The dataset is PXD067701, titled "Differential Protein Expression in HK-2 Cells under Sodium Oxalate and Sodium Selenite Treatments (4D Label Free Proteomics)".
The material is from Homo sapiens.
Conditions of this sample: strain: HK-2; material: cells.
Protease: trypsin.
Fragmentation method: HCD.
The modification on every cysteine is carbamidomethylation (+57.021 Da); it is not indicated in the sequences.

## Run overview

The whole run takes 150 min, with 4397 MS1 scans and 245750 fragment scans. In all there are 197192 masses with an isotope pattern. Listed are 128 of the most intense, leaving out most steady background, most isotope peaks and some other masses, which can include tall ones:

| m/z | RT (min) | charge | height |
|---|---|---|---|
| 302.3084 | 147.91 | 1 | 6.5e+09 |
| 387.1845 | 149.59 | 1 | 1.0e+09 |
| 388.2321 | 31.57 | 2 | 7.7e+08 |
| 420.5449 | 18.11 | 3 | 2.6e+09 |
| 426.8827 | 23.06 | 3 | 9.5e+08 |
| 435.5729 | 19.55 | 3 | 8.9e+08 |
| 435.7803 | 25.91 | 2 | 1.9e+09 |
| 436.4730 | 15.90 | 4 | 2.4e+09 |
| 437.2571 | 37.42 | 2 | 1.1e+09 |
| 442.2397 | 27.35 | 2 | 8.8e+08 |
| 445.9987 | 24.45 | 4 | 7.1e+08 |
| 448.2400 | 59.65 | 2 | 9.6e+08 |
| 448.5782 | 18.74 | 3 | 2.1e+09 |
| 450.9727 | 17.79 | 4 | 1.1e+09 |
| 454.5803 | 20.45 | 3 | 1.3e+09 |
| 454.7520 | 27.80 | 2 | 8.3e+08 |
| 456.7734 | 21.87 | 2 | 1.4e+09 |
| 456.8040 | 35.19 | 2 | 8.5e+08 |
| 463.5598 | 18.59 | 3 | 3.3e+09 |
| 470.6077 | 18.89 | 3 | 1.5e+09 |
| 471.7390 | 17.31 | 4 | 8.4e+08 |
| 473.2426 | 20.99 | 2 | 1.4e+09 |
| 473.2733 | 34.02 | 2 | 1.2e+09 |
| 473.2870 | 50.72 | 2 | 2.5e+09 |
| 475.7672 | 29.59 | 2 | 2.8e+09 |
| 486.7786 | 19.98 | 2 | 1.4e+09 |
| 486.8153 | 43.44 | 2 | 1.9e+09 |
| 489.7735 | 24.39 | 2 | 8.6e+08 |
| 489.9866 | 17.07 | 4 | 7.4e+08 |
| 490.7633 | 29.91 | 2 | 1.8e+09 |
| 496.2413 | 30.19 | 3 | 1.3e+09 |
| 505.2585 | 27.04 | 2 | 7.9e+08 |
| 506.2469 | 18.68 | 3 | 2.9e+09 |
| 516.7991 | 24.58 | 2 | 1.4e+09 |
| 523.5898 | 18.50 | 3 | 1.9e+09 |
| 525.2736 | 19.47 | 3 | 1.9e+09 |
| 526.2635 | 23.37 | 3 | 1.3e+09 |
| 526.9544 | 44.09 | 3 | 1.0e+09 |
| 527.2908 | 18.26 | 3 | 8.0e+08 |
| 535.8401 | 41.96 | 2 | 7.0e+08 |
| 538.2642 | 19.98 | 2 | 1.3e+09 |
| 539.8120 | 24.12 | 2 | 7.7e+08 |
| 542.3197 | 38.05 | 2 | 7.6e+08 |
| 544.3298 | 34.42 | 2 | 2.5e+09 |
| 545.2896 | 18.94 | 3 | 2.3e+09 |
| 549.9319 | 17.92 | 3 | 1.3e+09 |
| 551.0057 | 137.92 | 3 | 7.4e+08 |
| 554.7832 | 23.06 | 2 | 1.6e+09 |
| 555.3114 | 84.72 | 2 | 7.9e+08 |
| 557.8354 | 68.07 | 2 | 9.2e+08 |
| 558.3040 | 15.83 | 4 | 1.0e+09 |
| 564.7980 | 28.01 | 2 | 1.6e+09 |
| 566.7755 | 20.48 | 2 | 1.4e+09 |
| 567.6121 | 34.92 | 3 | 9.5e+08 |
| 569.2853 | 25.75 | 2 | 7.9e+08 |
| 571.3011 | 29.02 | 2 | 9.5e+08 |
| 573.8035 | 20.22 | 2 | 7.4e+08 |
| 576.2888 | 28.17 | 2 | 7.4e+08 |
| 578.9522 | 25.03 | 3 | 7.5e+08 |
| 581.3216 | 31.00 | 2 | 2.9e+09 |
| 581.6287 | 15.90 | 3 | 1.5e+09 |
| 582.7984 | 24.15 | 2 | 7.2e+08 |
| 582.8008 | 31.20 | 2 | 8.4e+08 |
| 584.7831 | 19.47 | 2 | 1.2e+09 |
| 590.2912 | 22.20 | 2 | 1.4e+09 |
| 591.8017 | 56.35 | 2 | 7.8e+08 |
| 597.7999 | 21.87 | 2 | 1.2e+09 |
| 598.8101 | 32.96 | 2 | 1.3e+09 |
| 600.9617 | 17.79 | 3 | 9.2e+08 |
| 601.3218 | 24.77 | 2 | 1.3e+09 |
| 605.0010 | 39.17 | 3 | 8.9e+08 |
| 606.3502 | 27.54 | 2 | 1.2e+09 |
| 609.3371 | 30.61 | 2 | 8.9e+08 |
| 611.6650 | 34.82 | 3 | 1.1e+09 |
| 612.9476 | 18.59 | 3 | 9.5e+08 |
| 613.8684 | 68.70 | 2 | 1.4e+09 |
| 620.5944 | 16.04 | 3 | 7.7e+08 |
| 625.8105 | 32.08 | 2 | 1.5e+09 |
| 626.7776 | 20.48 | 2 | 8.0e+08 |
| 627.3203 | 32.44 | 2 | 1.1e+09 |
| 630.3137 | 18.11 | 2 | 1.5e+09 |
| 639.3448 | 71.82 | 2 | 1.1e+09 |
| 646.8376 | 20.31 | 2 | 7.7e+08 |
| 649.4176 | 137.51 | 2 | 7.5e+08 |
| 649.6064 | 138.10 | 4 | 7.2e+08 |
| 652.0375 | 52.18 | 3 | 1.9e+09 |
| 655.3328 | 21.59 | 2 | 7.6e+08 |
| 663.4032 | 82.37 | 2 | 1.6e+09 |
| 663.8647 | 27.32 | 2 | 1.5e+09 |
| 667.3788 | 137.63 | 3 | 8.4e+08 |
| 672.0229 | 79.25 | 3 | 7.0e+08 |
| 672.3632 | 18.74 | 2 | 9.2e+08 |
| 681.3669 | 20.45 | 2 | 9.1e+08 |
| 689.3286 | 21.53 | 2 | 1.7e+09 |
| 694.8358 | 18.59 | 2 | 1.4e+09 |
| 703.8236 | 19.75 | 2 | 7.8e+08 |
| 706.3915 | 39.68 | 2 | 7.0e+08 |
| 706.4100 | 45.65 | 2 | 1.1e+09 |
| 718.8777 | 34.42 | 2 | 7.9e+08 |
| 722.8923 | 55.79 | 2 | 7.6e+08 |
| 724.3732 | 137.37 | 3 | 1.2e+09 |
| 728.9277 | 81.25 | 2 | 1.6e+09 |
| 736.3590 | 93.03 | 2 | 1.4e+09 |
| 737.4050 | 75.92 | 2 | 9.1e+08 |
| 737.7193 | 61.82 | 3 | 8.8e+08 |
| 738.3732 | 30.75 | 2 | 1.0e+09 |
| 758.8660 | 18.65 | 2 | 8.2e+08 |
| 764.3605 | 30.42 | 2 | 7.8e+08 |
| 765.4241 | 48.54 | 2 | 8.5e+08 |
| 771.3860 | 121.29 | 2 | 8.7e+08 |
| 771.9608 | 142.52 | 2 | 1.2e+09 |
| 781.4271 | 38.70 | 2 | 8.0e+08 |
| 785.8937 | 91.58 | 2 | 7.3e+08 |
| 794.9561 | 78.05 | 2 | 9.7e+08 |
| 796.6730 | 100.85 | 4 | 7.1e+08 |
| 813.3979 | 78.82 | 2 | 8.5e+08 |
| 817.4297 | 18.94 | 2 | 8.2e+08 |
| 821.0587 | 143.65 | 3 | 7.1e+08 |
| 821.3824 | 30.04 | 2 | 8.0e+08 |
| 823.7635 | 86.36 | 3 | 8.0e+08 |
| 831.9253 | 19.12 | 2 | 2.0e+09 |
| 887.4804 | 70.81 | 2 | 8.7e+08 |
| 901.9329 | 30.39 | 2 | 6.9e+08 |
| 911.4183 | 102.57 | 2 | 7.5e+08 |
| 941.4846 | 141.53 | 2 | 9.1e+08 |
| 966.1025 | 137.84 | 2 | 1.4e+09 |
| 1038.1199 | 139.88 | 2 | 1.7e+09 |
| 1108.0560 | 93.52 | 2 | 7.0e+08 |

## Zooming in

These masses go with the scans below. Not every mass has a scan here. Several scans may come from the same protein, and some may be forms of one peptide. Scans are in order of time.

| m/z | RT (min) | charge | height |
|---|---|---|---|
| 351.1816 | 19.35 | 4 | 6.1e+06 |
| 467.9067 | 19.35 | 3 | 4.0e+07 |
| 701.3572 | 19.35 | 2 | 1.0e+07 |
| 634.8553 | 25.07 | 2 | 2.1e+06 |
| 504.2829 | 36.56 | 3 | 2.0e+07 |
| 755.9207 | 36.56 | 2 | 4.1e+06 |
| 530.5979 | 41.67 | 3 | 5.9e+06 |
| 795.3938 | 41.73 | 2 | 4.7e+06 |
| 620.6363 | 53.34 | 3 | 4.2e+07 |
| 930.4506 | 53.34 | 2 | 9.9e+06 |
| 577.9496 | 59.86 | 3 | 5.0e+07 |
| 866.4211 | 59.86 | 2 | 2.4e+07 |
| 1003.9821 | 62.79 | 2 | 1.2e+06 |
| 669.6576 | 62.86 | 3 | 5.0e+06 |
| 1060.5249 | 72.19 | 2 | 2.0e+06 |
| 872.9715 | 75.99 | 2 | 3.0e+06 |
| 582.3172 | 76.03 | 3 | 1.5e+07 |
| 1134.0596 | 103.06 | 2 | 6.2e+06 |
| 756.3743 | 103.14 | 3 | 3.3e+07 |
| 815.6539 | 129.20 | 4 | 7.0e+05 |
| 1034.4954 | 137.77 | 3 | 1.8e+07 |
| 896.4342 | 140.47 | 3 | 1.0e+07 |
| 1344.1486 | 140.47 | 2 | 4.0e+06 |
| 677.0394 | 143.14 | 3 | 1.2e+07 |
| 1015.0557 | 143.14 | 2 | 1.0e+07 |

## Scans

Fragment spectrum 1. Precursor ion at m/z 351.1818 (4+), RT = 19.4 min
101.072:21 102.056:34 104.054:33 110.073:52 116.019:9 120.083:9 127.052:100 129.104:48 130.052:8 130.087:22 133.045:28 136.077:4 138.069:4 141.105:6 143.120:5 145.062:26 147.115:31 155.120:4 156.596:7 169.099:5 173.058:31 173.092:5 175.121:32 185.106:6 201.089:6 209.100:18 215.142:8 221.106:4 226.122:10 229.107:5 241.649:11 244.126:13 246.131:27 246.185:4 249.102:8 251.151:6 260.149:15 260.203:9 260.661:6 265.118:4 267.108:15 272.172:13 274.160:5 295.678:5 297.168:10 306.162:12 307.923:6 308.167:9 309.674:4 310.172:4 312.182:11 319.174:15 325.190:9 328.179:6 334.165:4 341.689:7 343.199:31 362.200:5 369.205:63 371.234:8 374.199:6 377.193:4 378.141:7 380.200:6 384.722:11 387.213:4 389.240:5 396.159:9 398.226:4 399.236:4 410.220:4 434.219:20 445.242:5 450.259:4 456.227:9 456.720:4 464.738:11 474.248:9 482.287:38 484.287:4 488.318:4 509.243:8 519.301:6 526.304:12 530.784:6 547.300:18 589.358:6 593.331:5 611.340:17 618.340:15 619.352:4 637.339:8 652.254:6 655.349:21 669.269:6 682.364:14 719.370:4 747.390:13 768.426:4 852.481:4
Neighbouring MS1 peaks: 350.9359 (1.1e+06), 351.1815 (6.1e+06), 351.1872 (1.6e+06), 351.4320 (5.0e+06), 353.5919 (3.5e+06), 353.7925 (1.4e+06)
Interpretation: DKVMCIEHEIK
Confidence: very strong
Protein: Signal transducer and activator of transcription 1-alpha/beta (STAT1, P42224)
What each peak is:
| m/z | ion |
|---|---|
| 147.115 | y1 |
| 260.203 | y2 |
| 389.240 | y3 |
| 526.304 | y4 |
| 655.349 | y5 |
| 328.179 | y5++ |
| 768.426 | y6 |
| 384.722 | y6++ |
| 464.738 | y7++ |
| 343.199 | b3 |
| 474.248 | b4 |
| 129.104 | y1-H2O |
| 130.087 | y1-NH3 |
| 371.234 | y3-H2O |
| 637.339 | y5-H2O |
| 319.174 | y5-H2O++ |
| 226.122 | b2-H2O |
| 325.190 | b3-H2O |
| 456.227 | b4-H2O |
| 229.107 | b4-NH3++ |
| 380.200 | int(IEH) |
| 396.159 | int(EHE) |
| 509.243 | int(IEHE) |
| 102.056 | imm(E) |
| 104.054 | imm(M) |
| 110.073 | imm(H) |
| 133.045 | imm(C(cam)) |

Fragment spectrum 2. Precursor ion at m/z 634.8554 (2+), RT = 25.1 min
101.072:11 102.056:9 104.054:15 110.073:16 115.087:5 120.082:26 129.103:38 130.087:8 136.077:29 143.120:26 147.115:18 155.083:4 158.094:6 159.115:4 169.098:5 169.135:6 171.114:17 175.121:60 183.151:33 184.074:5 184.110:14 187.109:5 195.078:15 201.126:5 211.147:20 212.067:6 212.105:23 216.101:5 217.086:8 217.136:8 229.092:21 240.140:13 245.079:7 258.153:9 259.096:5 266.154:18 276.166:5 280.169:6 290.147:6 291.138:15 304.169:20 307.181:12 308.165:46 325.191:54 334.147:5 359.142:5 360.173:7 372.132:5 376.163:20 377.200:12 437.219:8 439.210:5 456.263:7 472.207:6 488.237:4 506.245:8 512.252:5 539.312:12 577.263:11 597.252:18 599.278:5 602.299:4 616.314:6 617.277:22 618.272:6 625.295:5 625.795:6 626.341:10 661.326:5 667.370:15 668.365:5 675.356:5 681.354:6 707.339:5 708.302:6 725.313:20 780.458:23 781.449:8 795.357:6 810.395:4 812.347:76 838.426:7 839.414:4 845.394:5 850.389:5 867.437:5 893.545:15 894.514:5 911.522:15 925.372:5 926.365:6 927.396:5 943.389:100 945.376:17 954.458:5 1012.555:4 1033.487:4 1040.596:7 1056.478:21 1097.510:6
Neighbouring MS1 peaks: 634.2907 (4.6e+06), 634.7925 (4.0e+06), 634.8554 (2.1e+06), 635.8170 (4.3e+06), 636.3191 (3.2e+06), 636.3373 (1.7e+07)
Interpretation: NNFLLQHNIR
Confidence: very strong
Protein: Signal transducer and activator of transcription 1-alpha/beta (STAT1, P42224)
What each peak is:
| m/z | ion |
|---|---|
| 175.121 | y1 |
| 539.312 | y4 |
| 667.370 | y5 |
| 780.458 | y6 |
| 893.545 | y7 |
| 1040.596 | y8 |
| 229.092 | b2 |
| 376.163 | b3 |
| 867.437 | b7 |
| 158.094 | y1-NH3 |
| 212.067 | b2-NH3 |
| 359.142 | b3-NH3 |
| 626.341 | p-NH3++ |
| 101.072 | imm(Q) |
| 110.073 | imm(H) |
| 120.082 | imm(F) |

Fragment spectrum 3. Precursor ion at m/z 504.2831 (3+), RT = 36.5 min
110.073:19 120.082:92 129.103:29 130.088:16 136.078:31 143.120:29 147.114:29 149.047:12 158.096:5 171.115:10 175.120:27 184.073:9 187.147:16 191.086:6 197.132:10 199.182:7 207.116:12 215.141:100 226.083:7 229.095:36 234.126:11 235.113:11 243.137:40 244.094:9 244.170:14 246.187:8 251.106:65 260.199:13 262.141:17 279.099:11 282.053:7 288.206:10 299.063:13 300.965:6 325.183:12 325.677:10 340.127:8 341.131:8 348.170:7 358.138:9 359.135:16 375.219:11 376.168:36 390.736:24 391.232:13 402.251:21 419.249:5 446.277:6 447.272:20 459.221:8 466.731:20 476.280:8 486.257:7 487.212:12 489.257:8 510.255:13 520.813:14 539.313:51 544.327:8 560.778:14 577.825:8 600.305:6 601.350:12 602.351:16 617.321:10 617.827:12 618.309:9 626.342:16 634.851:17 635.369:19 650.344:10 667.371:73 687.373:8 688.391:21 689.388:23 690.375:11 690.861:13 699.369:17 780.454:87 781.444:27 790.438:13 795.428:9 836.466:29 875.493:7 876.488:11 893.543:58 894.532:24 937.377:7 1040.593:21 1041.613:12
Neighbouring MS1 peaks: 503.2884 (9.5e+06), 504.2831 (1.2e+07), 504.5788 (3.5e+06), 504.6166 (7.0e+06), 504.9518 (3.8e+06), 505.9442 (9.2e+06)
Against scan 2, this peptide measures about 242.13 Da heavier. The peaks in common include scan 2's y1, y4, y5, y6, y7 and y8.
Interpretation: LENNFLLQHNIR
Confidence: very strong
Protein: Signal transducer and activator of transcription 1-alpha/beta (STAT1, P42224)
What each peak is:
| m/z | ion |
|---|---|
| 175.120 | y1 |
| 288.206 | y2 |
| 402.251 | y3 |
| 539.313 | y4 |
| 667.371 | y5 |
| 780.454 | y6 |
| 390.736 | y6++ |
| 893.543 | y7 |
| 447.272 | y7++ |
| 1040.593 | y8 |
| 520.813 | y8++ |
| 577.825 | y9++ |
| 634.851 | y10++ |
| 699.369 | y11++ |
| 243.137 | b2 |
| 158.096 | y1-NH3 |
| 650.344 | y5-NH3 |
| 325.677 | y5-NH3++ |
| 626.342 | y10-NH3++ |
| 690.375 | y11-H2O++ |
| 690.861 | y11-NH3++ |
| 215.141 | a2 |
| 226.083 | int(EN-H2O) |
| 229.095 | int(NN) |
| 244.094 | int(EN) |
| 340.127 | int(ENN-H2O) |
| 358.138 | int(ENN) |
| 376.168 | int(NNF) |
| 110.073 | imm(H) |
| 120.082 | imm(F) |

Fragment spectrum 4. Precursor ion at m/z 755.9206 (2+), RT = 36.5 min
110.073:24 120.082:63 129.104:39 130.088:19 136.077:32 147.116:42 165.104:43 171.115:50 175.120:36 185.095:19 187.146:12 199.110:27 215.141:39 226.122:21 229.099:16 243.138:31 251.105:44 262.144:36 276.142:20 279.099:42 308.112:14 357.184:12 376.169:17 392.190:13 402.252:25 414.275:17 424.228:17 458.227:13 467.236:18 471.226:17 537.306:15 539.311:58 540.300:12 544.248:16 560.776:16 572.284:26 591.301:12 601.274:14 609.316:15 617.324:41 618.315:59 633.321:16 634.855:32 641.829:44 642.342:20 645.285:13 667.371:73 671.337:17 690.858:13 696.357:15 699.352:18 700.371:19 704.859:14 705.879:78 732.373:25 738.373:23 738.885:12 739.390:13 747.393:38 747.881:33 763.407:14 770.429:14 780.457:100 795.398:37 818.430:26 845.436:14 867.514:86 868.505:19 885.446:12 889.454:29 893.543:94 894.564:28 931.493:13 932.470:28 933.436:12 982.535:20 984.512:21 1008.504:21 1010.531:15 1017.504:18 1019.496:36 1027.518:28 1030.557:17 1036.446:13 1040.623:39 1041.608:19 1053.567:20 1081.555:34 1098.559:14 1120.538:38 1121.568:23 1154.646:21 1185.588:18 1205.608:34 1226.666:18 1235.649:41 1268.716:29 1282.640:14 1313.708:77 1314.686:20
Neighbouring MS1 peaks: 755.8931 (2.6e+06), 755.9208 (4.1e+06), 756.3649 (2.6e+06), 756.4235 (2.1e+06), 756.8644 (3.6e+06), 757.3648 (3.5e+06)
The same neutral mass as scan 3, in a different charge state and at about the same time. Shared peaks include scan 3's b2, y1, y3, y4, y5, y6, y7 and y10++.
Interpretation: LENNFLLQHNIR
Confidence: very strong
Protein: Signal transducer and activator of transcription 1-alpha/beta (STAT1, P42224)
What each peak is:
| m/z | ion |
|---|---|
| 175.120 | y1 |
| 402.252 | y3 |
| 539.311 | y4 |
| 667.371 | y5 |
| 780.457 | y6 |
| 893.543 | y7 |
| 634.855 | y10++ |
| 243.138 | b2 |
| 357.184 | b3 |
| 471.226 | b4 |
| 690.858 | y11-NH3++ |
| 601.274 | b5-NH3 |
| 215.141 | a2 |
| 376.169 | int(NNF) |
| 110.073 | imm(H) |
| 120.082 | imm(F) |

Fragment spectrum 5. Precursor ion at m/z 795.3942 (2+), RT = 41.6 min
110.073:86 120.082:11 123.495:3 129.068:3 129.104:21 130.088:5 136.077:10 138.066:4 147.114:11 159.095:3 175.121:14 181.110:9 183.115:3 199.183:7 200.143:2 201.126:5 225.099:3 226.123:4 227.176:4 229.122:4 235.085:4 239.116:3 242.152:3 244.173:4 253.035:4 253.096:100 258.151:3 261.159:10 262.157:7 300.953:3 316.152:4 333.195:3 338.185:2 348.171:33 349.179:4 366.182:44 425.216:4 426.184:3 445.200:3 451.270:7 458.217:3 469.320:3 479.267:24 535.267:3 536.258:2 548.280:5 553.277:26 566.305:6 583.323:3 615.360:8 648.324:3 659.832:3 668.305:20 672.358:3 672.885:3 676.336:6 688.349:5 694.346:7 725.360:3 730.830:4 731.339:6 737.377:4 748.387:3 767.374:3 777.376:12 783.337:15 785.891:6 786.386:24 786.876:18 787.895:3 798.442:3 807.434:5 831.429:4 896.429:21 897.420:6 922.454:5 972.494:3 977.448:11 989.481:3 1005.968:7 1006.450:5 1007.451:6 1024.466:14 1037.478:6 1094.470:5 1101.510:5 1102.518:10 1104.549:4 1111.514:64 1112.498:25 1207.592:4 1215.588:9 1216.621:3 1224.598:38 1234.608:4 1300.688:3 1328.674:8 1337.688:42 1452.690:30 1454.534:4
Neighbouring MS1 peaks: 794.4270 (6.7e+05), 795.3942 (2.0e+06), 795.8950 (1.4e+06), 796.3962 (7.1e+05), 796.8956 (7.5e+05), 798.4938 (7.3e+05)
Interpretation: HDLLSQLDDQYSR
Confidence: very strong
Protein: Signal transducer and activator of transcription 1-alpha/beta (STAT1, P42224)
What each peak is:
| m/z | ion |
|---|---|
| 175.121 | y1 |
| 262.157 | y2 |
| 425.216 | y3 |
| 553.277 | y4 |
| 668.305 | y5 |
| 783.337 | y6 |
| 896.429 | y7 |
| 1024.466 | y8 |
| 1111.514 | y9 |
| 1224.598 | y10 |
| 1337.688 | y11 |
| 1452.690 | y12 |
| 253.096 | b2 |
| 366.182 | b3 |
| 479.267 | b4 |
| 566.305 | b5 |
| 694.346 | b6 |
| 807.434 | b7 |
| 922.454 | b8 |
| 1037.478 | b9 |
| 535.267 | y4-H2O |
| 536.258 | y4-NH3 |
| 1006.450 | y8-H2O |
| 1007.451 | y8-NH3 |
| 1094.470 | y9-NH3 |
| 1207.592 | y10-NH3 |
| 235.085 | b2-H2O |
| 348.171 | b3-H2O |
| 548.280 | b5-H2O |
| 676.336 | b6-H2O |
| 225.099 | a2 |
| 338.185 | a3 |
| 451.270 | a4 |
| 786.386 | p-H2O++ |
| 786.876 | p-NH3++ |
| 183.115 | int(LS-H2O) |
| 199.183 | int(LL-CO) |
| 201.126 | int(LS) |
| 227.176 | int(LL) |
| 229.122 | int(DL) |
| 242.152 | int(QL) |
| 110.073 | imm(H) |
| 136.077 | imm(Y) |

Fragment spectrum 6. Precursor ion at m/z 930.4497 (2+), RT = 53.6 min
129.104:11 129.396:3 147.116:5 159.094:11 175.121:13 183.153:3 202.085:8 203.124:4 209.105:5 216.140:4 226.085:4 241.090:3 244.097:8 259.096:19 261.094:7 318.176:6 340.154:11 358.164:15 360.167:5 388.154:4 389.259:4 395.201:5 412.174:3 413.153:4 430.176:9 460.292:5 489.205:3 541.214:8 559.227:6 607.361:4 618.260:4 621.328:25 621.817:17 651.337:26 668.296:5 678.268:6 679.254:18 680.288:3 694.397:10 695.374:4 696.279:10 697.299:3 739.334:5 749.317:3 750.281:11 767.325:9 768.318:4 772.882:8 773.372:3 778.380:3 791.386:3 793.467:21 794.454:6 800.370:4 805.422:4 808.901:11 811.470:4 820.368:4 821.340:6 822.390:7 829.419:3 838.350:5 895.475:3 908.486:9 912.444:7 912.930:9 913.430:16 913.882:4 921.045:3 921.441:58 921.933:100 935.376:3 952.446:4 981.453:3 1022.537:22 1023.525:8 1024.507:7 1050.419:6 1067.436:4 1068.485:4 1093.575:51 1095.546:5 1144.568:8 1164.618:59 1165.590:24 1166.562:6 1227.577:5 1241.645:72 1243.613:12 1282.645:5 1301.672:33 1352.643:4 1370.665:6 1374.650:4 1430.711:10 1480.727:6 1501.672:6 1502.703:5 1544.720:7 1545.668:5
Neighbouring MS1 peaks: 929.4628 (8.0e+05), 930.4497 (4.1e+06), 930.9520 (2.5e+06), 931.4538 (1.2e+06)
Interpretation: QDWEHAANDVSFATIR
Confidence: very strong
Protein: Signal transducer and activator of transcription 1-alpha/beta (STAT1, P42224)
What each peak is:
| m/z | ion |
|---|---|
| 175.121 | y1 |
| 389.259 | y3 |
| 460.292 | y4 |
| 607.361 | y5 |
| 694.397 | y6 |
| 793.467 | y7 |
| 908.486 | y8 |
| 1022.537 | y9 |
| 1093.575 | y10 |
| 1164.618 | y11 |
| 1301.672 | y12 |
| 651.337 | y12++ |
| 1430.711 | y13 |
| 808.901 | y14++ |
| 244.097 | b2 |
| 430.176 | b3 |
| 559.227 | b4 |
| 696.279 | b5 |
| 767.325 | b6 |
| 838.350 | b7 |
| 1067.436 | b9 |
| 226.085 | b2-H2O |
| 412.174 | b3-H2O |
| 413.153 | b3-NH3 |
| 541.214 | b4-H2O |
| 678.268 | b5-H2O |
| 679.254 | b5-NH3 |
| 749.317 | b6-H2O |
| 750.281 | b6-NH3 |
| 821.340 | b7-NH3 |
| 935.376 | b8-NH3 |
| 1050.419 | b9-NH3 |
| 618.260 | b11-H2O++ |
| 921.441 | p-H2O++ |
| 921.933 | p-NH3++ |
| 209.105 | int(HA) |
| 159.094 | imm(W) |

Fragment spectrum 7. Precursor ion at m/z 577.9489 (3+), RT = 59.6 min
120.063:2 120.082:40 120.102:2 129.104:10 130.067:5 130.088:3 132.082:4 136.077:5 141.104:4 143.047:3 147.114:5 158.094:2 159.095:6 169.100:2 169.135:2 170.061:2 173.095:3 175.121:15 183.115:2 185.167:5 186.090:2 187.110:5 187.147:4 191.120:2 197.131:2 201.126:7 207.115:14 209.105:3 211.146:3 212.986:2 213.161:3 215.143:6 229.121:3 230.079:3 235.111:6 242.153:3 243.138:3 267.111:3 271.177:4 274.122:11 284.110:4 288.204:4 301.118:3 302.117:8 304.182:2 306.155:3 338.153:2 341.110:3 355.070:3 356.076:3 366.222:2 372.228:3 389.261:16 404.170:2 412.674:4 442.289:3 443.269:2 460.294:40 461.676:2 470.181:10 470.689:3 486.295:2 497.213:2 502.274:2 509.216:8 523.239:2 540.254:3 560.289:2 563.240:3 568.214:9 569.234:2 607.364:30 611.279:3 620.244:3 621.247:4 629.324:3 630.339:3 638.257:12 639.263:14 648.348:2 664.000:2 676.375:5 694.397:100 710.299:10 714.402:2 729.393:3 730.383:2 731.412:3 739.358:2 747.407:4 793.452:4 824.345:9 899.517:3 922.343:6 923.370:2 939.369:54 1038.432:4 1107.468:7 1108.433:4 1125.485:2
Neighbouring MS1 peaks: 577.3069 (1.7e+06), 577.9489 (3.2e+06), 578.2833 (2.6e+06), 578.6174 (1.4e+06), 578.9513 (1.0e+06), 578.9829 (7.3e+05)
Relative to scan 6, this peptide measures about 128.06 Da lighter. Recurring here: scan 6's y1, y3, y4, y5 and y6. Moved by the same mass: that scan's b3 to 302.117 (b2 here), b5 to 568.214 (b4 here), b6 to 639.263 (b5 here), b7 to 710.299 (b6 here), b9 to 939.369 (b8 here).
Interpretation: DWEHAANDVSFATIR
Confidence: very strong
Protein: Signal transducer and activator of transcription 1-alpha/beta (STAT1, P42224)
What each peak is:
| m/z | ion |
|---|---|
| 175.121 | y1 |
| 288.204 | y2 |
| 389.261 | y3 |
| 460.294 | y4 |
| 607.364 | y5 |
| 304.182 | y5++ |
| 694.397 | y6 |
| 302.117 | b2 |
| 568.214 | b4 |
| 639.263 | b5 |
| 710.299 | b6 |
| 824.345 | b7 |
| 412.674 | b7++ |
| 939.369 | b8 |
| 470.181 | b8++ |
| 1038.432 | b9 |
| 1125.485 | b10 |
| 563.240 | b10++ |
| 158.094 | y1-NH3 |
| 271.177 | y2-NH3 |
| 372.228 | y3-NH3 |
| 442.289 | y4-H2O |
| 443.269 | y4-NH3 |
| 676.375 | y6-H2O |
| 284.110 | b2-H2O |
| 621.247 | b5-H2O |
| 922.343 | b8-NH3 |
| 461.676 | b8-NH3++ |
| 1107.468 | b10-H2O |
| 1108.433 | b10-NH3 |
| 274.122 | a2 |
| 169.100 | int(VS-H2O) |
| 173.095 | int(AT) |
| 186.090 | int(AN) |
| 187.110 | int(VS) |
| 187.147 | int(TI-CO) |
| 197.131 | int(TI-H2O) |
| 207.115 | int(SF-CO) |
| 209.105 | int(HA) |
| 215.143 | int(TI) |
| 230.079 | int(ND) |
| 235.111 | int(SF) |
| 267.111 | int(EH) |
| 301.118 | int(AND) |
| 120.082 | imm(F) |
| 159.095 | imm(W) |

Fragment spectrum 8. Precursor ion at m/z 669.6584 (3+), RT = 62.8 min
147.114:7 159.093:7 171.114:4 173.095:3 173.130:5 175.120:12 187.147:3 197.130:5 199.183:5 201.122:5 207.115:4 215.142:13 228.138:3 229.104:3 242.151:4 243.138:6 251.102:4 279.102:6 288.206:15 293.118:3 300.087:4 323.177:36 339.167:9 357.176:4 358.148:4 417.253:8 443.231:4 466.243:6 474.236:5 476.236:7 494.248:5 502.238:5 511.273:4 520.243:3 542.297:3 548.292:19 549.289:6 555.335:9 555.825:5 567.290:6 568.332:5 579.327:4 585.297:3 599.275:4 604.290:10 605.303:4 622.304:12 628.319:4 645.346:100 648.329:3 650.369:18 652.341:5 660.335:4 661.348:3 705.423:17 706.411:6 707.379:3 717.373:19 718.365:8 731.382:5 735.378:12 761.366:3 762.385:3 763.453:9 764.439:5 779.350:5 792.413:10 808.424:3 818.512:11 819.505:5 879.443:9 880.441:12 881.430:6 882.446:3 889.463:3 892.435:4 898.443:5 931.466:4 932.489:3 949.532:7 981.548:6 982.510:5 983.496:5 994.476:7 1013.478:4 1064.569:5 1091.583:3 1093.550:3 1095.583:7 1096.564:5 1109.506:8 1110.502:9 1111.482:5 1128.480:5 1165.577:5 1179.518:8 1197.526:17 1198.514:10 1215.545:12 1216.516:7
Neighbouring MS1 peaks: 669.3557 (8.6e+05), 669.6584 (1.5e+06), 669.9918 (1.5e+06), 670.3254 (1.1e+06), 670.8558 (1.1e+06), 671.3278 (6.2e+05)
Interpretation: EQVHQLYDDSFPMEIR
Confidence: very strong
Protein: Signal transducer and activator of transcription 1-alpha/beta (STAT1, P42224)
What each peak is:
| m/z | ion |
|---|---|
| 175.120 | y1 |
| 288.206 | y2 |
| 417.253 | y3 |
| 548.292 | y4 |
| 645.346 | y5 |
| 323.177 | y5++ |
| 792.413 | y6 |
| 879.443 | y7 |
| 994.476 | y8 |
| 1109.506 | y9 |
| 357.176 | b3 |
| 494.248 | b4 |
| 622.304 | b5 |
| 735.378 | b6 |
| 898.443 | b7 |
| 1013.478 | b8 |
| 1128.480 | b9 |
| 1215.545 | b10 |
| 628.319 | y5-NH3 |
| 339.167 | b3-H2O |
| 476.236 | b4-H2O |
| 604.290 | b5-H2O |
| 717.373 | b6-H2O |
| 718.365 | b6-NH3 |
| 880.441 | b7-H2O |
| 881.430 | b7-NH3 |
| 1110.502 | b9-H2O |
| 1111.482 | b9-NH3 |
| 1197.526 | b10-H2O |
| 1198.514 | b10-NH3 |
| 599.275 | b10-H2O++ |
| 466.243 | a4 |
| 215.142 | int(EI-CO) |
| 228.138 | int(QV) |
| 229.104 | int(PM) |
| 242.151 | int(QL) |
| 243.138 | int(EI) |
| 279.102 | int(YD) |
| 358.148 | int(PME) |
| 520.243 | int(QLYD) |

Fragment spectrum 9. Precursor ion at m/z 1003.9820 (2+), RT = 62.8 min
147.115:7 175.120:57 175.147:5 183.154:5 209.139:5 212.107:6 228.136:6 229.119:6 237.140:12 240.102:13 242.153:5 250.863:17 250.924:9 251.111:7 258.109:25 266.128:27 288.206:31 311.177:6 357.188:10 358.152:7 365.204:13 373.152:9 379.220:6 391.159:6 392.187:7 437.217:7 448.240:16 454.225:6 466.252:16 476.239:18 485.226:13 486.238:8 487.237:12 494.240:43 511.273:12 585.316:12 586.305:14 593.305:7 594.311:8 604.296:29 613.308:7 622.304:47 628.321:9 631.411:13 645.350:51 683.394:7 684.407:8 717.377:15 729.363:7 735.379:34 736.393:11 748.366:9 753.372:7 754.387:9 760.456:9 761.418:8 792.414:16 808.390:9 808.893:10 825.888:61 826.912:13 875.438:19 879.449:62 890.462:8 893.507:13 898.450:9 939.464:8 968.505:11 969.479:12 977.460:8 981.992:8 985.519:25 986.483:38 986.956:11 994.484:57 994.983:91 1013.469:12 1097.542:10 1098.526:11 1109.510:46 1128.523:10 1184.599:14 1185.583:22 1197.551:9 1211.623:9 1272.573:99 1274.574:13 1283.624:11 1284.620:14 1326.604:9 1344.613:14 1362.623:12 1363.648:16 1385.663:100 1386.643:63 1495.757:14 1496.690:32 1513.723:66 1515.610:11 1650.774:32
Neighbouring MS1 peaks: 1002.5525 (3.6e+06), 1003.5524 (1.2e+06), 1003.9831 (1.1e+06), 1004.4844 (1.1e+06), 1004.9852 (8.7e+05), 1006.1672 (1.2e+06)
The same neutral mass as scan 8, in a different charge state and at about the same time. The peaks in common include scan 8's b8, y1, y2, y5, y6, y7, y8 and y9.
Interpretation: EQVHQLYDDSFPMEIR
Confidence: very strong
Protein: Signal transducer and activator of transcription 1-alpha/beta (STAT1, P42224)
What each peak is:
| m/z | ion |
|---|---|
| 175.120 | y1 |
| 288.206 | y2 |
| 645.350 | y5 |
| 792.414 | y6 |
| 879.449 | y7 |
| 994.484 | y8 |
| 1109.510 | y9 |
| 1272.573 | y10 |
| 1385.663 | y11 |
| 1513.723 | y12 |
| 1650.774 | y13 |
| 825.888 | y13++ |
| 875.438 | y14++ |
| 939.464 | y15++ |
| 258.109 | b2 |
| 357.188 | b3 |
| 494.240 | b4 |
| 622.304 | b5 |
| 735.379 | b6 |
| 898.450 | b7 |
| 1013.469 | b8 |
| 1128.523 | b9 |
| 1362.623 | b11 |
| 628.321 | y5-NH3 |
| 977.460 | y8-NH3 |
| 1496.690 | y12-NH3 |
| 748.366 | y12-H2O++ |
| 240.102 | b2-H2O |
| 476.239 | b4-H2O |
| 604.296 | b5-H2O |
| 717.377 | b6-H2O |
| 1197.551 | b10-H2O |
| 1344.613 | b11-H2O |
| 994.983 | p-H2O++ |
| 228.136 | int(QV) |
| 242.153 | int(QL) |
| 266.128 | int(HQ) |
| 392.187 | int(LYD) |

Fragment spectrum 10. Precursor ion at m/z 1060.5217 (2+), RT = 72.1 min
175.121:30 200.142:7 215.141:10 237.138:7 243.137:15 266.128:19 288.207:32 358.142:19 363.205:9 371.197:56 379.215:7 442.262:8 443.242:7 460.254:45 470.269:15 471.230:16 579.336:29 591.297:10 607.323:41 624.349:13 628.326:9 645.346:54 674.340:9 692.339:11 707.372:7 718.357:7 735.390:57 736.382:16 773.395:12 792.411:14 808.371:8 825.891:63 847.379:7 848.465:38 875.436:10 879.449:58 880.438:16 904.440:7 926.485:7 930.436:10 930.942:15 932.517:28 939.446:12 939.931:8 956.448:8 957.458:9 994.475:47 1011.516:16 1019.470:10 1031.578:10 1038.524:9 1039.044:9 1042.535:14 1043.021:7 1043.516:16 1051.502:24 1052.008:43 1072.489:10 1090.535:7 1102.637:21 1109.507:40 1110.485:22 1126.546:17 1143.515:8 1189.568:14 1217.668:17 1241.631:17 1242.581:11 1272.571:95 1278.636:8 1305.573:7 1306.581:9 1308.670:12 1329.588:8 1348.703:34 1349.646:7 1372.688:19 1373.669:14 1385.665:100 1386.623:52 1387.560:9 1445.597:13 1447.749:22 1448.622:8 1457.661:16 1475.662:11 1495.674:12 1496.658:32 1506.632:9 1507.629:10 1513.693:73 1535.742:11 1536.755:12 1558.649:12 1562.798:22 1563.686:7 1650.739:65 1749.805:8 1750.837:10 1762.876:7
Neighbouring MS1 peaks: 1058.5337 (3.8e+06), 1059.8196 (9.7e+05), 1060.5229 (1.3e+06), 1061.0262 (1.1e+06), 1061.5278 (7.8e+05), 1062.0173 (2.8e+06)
Compared with scan 8, this peptide measures about 113.08 Da heavier. Shared peaks include scan 8's y1, y2, y5, y6, y7, y8 and y9. Moved by the same mass: scan 8's b4 to 607.323 (b5 here), b5 to 735.390 (b6 here), b6 to 848.465 (b7 here), b7 to 1011.516 (b8 here), b8 to 1126.546 (b9 here).
Interpretation: LEQVHQLYDDSFPMEIR
Confidence: very strong
Protein: Signal transducer and activator of transcription 1-alpha/beta (STAT1, P42224)
What each peak is:
| m/z | ion |
|---|---|
| 175.121 | y1 |
| 288.207 | y2 |
| 645.346 | y5 |
| 792.411 | y6 |
| 879.449 | y7 |
| 994.475 | y8 |
| 1109.507 | y9 |
| 1272.571 | y10 |
| 1385.665 | y11 |
| 1513.693 | y12 |
| 1650.739 | y13 |
| 825.891 | y13++ |
| 1749.805 | y14 |
| 875.436 | y14++ |
| 939.446 | y15++ |
| 243.137 | b2 |
| 371.197 | b3 |
| 470.269 | b4 |
| 607.323 | b5 |
| 735.390 | b6 |
| 848.465 | b7 |
| 1011.516 | b8 |
| 1126.546 | b9 |
| 1475.662 | b12 |
| 628.326 | y5-NH3 |
| 1495.674 | y12-H2O |
| 1496.658 | y12-NH3 |
| 930.436 | y15-H2O++ |
| 930.942 | y15-NH3++ |
| 718.357 | b6-NH3 |
| 1457.661 | b12-H2O |
| 215.141 | a2 |
| 1051.502 | p-H2O++ |
| 1052.008 | p-NH3++ |
| 237.138 | int(VH) |
| 266.128 | int(HQ) |
| 379.215 | int(HQL) |
| 471.230 | int(PMEI) |

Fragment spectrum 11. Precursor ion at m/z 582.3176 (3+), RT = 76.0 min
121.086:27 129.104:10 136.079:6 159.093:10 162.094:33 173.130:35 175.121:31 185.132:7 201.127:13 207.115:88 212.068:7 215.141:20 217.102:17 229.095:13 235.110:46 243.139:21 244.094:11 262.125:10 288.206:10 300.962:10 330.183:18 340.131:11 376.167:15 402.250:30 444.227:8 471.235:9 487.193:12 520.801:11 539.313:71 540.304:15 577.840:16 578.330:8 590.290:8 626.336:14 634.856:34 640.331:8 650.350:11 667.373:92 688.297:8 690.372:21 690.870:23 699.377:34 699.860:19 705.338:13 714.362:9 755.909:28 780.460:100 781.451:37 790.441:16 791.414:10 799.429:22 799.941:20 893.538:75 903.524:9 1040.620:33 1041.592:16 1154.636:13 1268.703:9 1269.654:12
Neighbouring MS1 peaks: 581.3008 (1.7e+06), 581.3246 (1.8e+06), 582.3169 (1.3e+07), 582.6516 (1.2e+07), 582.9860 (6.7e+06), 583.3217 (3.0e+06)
Against scan 3, the neutral mass is about 234.10 Da heavier. The peaks in common include scan 3's y3, y4, y5, y6, y7, y8++, y10++ and y11++.
Interpretation: FSLENNFLLQHNIR
Confidence: very strong
Protein: Signal transducer and activator of transcription 1-alpha/beta (STAT1, P42224)
What each peak is:
| m/z | ion |
|---|---|
| 175.121 | y1 |
| 288.206 | y2 |
| 402.250 | y3 |
| 539.313 | y4 |
| 667.373 | y5 |
| 780.460 | y6 |
| 893.538 | y7 |
| 1040.620 | y8 |
| 520.801 | y8++ |
| 1154.636 | y9 |
| 577.840 | y9++ |
| 1268.703 | y10 |
| 634.856 | y10++ |
| 699.377 | y11++ |
| 755.909 | y12++ |
| 799.429 | y13++ |
| 235.110 | b2 |
| 705.338 | b6 |
| 650.350 | y5-NH3 |
| 626.336 | y10-NH3++ |
| 690.372 | y11-H2O++ |
| 690.870 | y11-NH3++ |
| 790.441 | y13-H2O++ |
| 217.102 | b2-H2O |
| 330.183 | b3-H2O |
| 688.297 | b6-NH3 |
| 207.115 | a2 |
| 173.130 | int(SL-CO) |
| 201.127 | int(SL) |
| 215.141 | int(LE-CO) |
| 229.095 | int(NN) |
| 243.139 | int(LE) |
| 244.094 | int(EN) |
| 376.167 | int(NNF) |

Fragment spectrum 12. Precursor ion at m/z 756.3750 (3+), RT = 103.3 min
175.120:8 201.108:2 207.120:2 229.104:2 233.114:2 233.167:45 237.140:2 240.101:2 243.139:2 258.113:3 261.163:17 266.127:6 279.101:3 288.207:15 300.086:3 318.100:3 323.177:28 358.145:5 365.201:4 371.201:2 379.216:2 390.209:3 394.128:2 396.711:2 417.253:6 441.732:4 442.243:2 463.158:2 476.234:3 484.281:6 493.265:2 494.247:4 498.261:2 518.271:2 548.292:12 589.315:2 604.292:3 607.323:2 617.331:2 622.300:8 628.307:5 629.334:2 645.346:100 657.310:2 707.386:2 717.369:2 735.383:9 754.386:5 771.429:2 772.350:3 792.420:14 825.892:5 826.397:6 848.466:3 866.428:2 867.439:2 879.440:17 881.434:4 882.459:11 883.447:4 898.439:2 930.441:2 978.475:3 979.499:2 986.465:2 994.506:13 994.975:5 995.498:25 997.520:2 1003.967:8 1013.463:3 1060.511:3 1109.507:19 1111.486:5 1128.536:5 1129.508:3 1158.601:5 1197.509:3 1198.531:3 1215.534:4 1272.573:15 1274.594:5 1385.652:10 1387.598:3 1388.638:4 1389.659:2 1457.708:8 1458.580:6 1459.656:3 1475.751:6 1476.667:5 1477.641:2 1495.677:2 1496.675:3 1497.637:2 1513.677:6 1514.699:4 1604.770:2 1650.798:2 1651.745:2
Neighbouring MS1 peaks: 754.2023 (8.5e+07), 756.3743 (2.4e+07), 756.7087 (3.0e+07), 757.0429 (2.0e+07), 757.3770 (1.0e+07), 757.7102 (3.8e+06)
Compared with scan 10, this peptide measures about 147.07 Da heavier. The peaks in common include scan 10's y5, y6, y7, y9, y10, y11, y12 and y13++. Moved by the same mass: scan 10's b2 to 390.209 (b3 here), b3 to 518.271 (b4 here), b4 to 617.331 (b5 here), b5 to 754.386 (b6 here), b6 to 882.459 (b7 here).
Interpretation: FLEQVHQLYDDSFPMEIR
Confidence: very strong
Protein: Signal transducer and activator of transcription 1-alpha/beta (STAT1, P42224)
What each peak is:
| m/z | ion |
|---|---|
| 175.120 | y1 |
| 288.207 | y2 |
| 417.253 | y3 |
| 548.292 | y4 |
| 645.346 | y5 |
| 323.177 | y5++ |
| 792.420 | y6 |
| 396.711 | y6++ |
| 879.440 | y7 |
| 1109.507 | y9 |
| 1272.573 | y10 |
| 1385.652 | y11 |
| 1513.677 | y12 |
| 1650.798 | y13 |
| 825.892 | y13++ |
| 1003.967 | y16++ |
| 1060.511 | y17++ |
| 261.163 | b2 |
| 390.209 | b3 |
| 518.271 | b4 |
| 617.331 | b5 |
| 754.386 | b6 |
| 882.459 | b7 |
| 441.732 | b7++ |
| 498.261 | b8++ |
| 1158.601 | b9 |
| 1388.638 | b11 |
| 628.307 | y5-NH3 |
| 1495.677 | y12-H2O |
| 1496.675 | y12-NH3 |
| 866.428 | y14-H2O++ |
| 930.441 | y15-H2O++ |
| 994.975 | y16-H2O++ |
| 1457.708 | b12-H2O |
| 1604.770 | b13-H2O |
| 233.167 | a2 |
| 201.108 | int(PM-CO) |
| 229.104 | int(PM) |
| 240.101 | int(EQ-H2O) |
| 243.139 | int(LE) |
| 258.113 | int(EQ) |
| 266.127 | int(HQ) |
| 279.101 | int(YD) |
| 358.145 | int(PME) |
| 394.128 | int(YDD) |
| 826.397 | y13++ 13C |

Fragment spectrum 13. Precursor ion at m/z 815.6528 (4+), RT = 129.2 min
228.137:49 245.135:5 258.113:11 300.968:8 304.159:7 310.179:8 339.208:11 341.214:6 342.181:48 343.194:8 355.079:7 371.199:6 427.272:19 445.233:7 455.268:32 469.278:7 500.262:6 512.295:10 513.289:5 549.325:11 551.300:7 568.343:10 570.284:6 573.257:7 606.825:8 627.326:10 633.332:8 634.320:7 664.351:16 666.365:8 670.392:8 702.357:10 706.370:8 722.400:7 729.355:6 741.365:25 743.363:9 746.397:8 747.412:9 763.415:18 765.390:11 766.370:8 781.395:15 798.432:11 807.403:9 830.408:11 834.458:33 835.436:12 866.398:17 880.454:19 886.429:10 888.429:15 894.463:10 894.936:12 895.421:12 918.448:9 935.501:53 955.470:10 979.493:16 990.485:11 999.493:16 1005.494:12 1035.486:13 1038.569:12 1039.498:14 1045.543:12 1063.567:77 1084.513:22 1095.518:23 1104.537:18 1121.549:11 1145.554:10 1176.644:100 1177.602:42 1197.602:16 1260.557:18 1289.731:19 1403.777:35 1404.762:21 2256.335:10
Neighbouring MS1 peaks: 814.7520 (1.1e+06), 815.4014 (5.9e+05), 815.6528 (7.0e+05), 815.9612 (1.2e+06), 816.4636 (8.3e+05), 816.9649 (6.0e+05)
Interpretation: RNLQDNFQEDPIQMSMIIYSCLKEER with an M+2 precursor
Confidence: strong
Protein: Signal transducer and activator of transcription 1-alpha/beta (STAT1, P42224)
What each peak is:
| m/z | ion |
|---|---|
| 304.159 | y2 |
| 1084.513 | y8 |
| 1197.602 | y9 |
| 830.408 | y13++ |
| 634.320 | y15+++ |
| 999.493 | y16++ |
| 1121.549 | y18++ |
| 512.295 | b4 |
| 627.326 | b5 |
| 741.365 | b6 |
| 888.429 | b7 |
| 1145.554 | b9 |
| 1260.557 | b10 |
| 990.485 | y16-H2O++ |

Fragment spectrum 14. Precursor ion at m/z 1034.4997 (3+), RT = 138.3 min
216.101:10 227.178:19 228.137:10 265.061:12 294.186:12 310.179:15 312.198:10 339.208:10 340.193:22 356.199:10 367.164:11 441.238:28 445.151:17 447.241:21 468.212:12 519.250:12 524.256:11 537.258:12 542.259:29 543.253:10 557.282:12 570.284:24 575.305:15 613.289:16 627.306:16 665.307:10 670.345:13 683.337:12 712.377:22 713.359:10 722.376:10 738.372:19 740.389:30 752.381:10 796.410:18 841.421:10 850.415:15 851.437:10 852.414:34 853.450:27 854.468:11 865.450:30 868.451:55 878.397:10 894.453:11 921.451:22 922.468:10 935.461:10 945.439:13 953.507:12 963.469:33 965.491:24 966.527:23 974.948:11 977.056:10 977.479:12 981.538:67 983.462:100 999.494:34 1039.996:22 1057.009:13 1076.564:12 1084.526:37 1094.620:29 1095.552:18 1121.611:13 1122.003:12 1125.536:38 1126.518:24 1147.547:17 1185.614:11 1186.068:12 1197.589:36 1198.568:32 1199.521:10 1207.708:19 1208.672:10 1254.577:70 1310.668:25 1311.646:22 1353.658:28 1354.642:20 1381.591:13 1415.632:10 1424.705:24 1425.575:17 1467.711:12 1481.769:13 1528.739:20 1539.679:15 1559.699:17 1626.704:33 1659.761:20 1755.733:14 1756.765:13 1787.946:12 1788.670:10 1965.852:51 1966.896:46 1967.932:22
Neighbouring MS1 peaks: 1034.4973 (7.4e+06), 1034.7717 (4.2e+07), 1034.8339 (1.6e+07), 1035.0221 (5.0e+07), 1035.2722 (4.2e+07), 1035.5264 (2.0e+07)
Interpretation: NLQDNFQEDPIQMSMIIYSCLKEER
Confidence: strong
Protein: Signal transducer and activator of transcription 1-alpha/beta (STAT1, P42224)
What each peak is:
| m/z | ion |
|---|---|
| 921.451 | y7 |
| 1084.526 | y8 |
| 1197.589 | y9 |
| 1310.668 | y10 |
| 1528.739 | y12 |
| 1659.761 | y13 |
| 999.494 | y16++ |
| 1057.009 | y17++ |
| 228.137 | b2 |
| 356.199 | b3 |
| 1424.705 | y11-NH3 |

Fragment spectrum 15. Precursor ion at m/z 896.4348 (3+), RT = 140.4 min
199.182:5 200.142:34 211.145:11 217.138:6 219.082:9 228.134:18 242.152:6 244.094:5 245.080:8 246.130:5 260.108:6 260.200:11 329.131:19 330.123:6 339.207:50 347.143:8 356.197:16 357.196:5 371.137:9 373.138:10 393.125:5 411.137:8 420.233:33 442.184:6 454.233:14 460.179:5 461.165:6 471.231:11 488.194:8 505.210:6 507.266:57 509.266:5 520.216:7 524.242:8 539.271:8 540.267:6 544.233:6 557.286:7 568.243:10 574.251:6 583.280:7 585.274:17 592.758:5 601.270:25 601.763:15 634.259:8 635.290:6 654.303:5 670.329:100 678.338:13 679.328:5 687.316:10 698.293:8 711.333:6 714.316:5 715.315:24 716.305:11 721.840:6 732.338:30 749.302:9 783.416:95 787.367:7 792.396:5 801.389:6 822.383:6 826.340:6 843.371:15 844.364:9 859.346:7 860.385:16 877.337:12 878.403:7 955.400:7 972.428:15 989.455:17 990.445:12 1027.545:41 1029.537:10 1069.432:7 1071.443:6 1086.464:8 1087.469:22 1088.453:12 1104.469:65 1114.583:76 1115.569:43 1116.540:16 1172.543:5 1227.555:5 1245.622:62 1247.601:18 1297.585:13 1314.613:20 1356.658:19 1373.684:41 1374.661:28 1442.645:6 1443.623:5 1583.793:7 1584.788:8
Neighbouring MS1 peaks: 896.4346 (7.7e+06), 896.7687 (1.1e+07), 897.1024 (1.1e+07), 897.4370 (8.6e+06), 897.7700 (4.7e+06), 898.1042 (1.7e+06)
Compared with scan 14, this peptide measures about 414.19 Da lighter. The peaks in common include scan 14's b2 and b3. Moved by the same mass: scan 14's y7 to 507.266 (y4 here), y8 to 670.329 (y5 here).
Interpretation: NLQDNFQEDPIQMSMIIYSCLK
Confidence: very strong
Protein: Signal transducer and activator of transcription 1-alpha/beta (STAT1, P42224)
What each peak is:
| m/z | ion |
|---|---|
| 260.200 | y2 |
| 420.233 | y3 |
| 507.266 | y4 |
| 670.329 | y5 |
| 783.416 | y6 |
| 1027.545 | y8 |
| 1114.583 | y9 |
| 1245.622 | y10 |
| 1373.684 | y11 |
| 1583.793 | y13 |
| 228.134 | b2 |
| 356.197 | b3 |
| 471.231 | b4 |
| 585.274 | b5 |
| 732.338 | b6 |
| 860.385 | b7 |
| 989.455 | b8 |
| 1104.469 | b9 |
| 1314.613 | b11 |
| 1442.645 | b12 |
| 1356.658 | y11-NH3 |
| 678.338 | y11-H2O++ |
| 568.243 | b5-NH3 |
| 714.316 | b6-H2O |
| 715.315 | b6-NH3 |
| 843.371 | b7-NH3 |
| 972.428 | b8-NH3 |
| 1086.464 | b9-H2O |
| 1297.585 | b11-NH3 |
| 200.142 | a2 |
| 211.145 | int(PI) |
| 219.082 | int(MS) |
| 242.152 | int(LQ) |
| 244.094 | int(QD) |
| 245.080 | int(ED) |
| 260.108 | int(QM) |
| 329.131 | int(QMS-H2O) |
| 339.207 | int(PIQ) |
| 347.143 | int(QMS) |
| 373.138 | int(QED) |
| 393.125 | int(YSC-H2O) |
| 411.137 | int(YSC) |
| 454.233 | int(DPIQ) |
| 505.210 | int(QDNF) |
| 557.286 | int(PIQMS) |
| 1584.788 | y13 13C |

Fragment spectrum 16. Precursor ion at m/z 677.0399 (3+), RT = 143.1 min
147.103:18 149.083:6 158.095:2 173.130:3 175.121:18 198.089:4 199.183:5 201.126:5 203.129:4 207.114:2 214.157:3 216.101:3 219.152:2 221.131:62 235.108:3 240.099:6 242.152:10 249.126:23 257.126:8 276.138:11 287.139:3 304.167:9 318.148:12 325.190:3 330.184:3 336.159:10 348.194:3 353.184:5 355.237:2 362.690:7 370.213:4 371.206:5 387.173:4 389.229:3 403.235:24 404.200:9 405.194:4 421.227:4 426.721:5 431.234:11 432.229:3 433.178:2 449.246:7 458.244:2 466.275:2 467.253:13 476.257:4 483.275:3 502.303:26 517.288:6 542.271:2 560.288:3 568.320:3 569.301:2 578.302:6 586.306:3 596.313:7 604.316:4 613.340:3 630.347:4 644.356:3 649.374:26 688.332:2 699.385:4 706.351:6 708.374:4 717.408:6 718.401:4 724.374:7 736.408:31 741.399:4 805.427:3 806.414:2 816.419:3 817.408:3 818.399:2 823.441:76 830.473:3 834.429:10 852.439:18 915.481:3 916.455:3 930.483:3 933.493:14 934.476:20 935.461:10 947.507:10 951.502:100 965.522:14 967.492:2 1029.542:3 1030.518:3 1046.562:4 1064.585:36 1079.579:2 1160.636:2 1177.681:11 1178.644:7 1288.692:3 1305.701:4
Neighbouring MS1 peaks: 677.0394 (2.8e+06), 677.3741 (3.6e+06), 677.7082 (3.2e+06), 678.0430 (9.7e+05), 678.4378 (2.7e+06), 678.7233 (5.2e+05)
Interpretation: TFSLFQQLIQSSFVVER
Confidence: very strong
Protein: Signal transducer and activator of transcription 1-alpha/beta (STAT1, P42224)
What each peak is:
| m/z | ion |
|---|---|
| 175.121 | y1 |
| 304.167 | y2 |
| 403.235 | y3 |
| 502.303 | y4 |
| 649.374 | y5 |
| 325.190 | y5++ |
| 736.408 | y6 |
| 823.441 | y7 |
| 951.502 | y8 |
| 476.257 | y8++ |
| 1064.585 | y9 |
| 1177.681 | y10 |
| 249.126 | b2 |
| 336.159 | b3 |
| 449.246 | b4 |
| 596.313 | b5 |
| 724.374 | b6 |
| 852.439 | b7 |
| 965.522 | b8 |
| 158.095 | y1-NH3 |
| 287.139 | y2-NH3 |
| 718.401 | y6-H2O |
| 805.427 | y7-H2O |
| 806.414 | y7-NH3 |
| 933.493 | y8-H2O |
| 934.476 | y8-NH3 |
| 467.253 | y8-H2O++ |
| 1160.636 | y10-NH3 |
| 318.148 | b3-H2O |
| 431.234 | b4-H2O |
| 578.302 | b5-H2O |
| 834.429 | b7-H2O |
| 947.507 | b8-H2O |
| 221.131 | a2 |
| 568.320 | a5 |
| 173.130 | int(SL-CO) |
| 198.089 | int(QS-H2O) |
| 201.126 | int(SL) |
| 207.114 | int(FS-CO) |
| 214.157 | int(QL-CO) |
| 216.101 | int(QS) |
| 235.108 | int(FS) |
| 242.152 | int(QL) |
| 257.126 | int(QQ) |
| 276.138 | int(FQ) |
| 330.184 | int(FSL-H2O) |
| 348.194 | int(FSL) |
| 355.237 | int(QLI) |
| 370.213 | int(QQL) |
| 404.200 | int(FQQ) |

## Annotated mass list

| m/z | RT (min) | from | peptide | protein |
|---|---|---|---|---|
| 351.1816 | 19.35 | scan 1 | DKVMCIEHEIK | STAT1 |
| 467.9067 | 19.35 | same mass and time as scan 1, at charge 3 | DKVMCIEHEIK | STAT1 |
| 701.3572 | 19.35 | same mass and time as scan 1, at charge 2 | DKVMCIEHEIK | STAT1 |
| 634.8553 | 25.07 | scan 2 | NNFLLQHNIR | STAT1 |
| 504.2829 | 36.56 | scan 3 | LENNFLLQHNIR | STAT1 |
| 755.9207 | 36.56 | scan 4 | LENNFLLQHNIR | STAT1 |
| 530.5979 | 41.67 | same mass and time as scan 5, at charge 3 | HDLLSQLDDQYSR | STAT1 |
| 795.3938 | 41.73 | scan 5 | HDLLSQLDDQYSR | STAT1 |
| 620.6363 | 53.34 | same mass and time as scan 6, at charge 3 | QDWEHAANDVSFATIR | STAT1 |
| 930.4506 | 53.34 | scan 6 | QDWEHAANDVSFATIR | STAT1 |
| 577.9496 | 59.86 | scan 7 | DWEHAANDVSFATIR | STAT1 |
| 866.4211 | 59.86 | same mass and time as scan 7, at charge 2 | DWEHAANDVSFATIR | STAT1 |
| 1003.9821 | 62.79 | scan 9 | EQVHQLYDDSFPMEIR | STAT1 |
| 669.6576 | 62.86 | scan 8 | EQVHQLYDDSFPMEIR | STAT1 |
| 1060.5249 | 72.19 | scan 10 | LEQVHQLYDDSFPMEIR | STAT1 |
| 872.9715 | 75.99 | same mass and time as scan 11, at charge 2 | FSLENNFLLQHNIR | STAT1 |
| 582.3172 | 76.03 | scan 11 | FSLENNFLLQHNIR | STAT1 |
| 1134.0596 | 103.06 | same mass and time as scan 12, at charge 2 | FLEQVHQLYDDSFPMEIR | STAT1 |
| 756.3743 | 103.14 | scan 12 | FLEQVHQLYDDSFPMEIR | STAT1 |
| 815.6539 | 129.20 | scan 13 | RNLQDNFQEDPIQMSMIIYSCLKEER with an M+2 precursor | STAT1 |
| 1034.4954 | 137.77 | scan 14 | NLQDNFQEDPIQMSMIIYSCLKEER | STAT1 |
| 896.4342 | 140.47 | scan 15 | NLQDNFQEDPIQMSMIIYSCLK | STAT1 |
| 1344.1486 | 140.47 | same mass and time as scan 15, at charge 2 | NLQDNFQEDPIQMSMIIYSCLK | STAT1 |
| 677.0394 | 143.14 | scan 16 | TFSLFQQLIQSSFVVER | STAT1 |
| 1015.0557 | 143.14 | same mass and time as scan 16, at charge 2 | TFSLFQQLIQSSFVVER | STAT1 |

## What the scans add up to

- Scans 1, 2, 3, 4, 5, 6, 7, 8, 9, 10, 11, 12, 13, 14, 15 and 16: 14 peptides of Signal transducer and activator of transcription 1-alpha/beta (STAT1, P42224). These scans cover residues 14-31, 41-56, 58-84, 88-113, 151-161 and 305-321 of its 750 residues.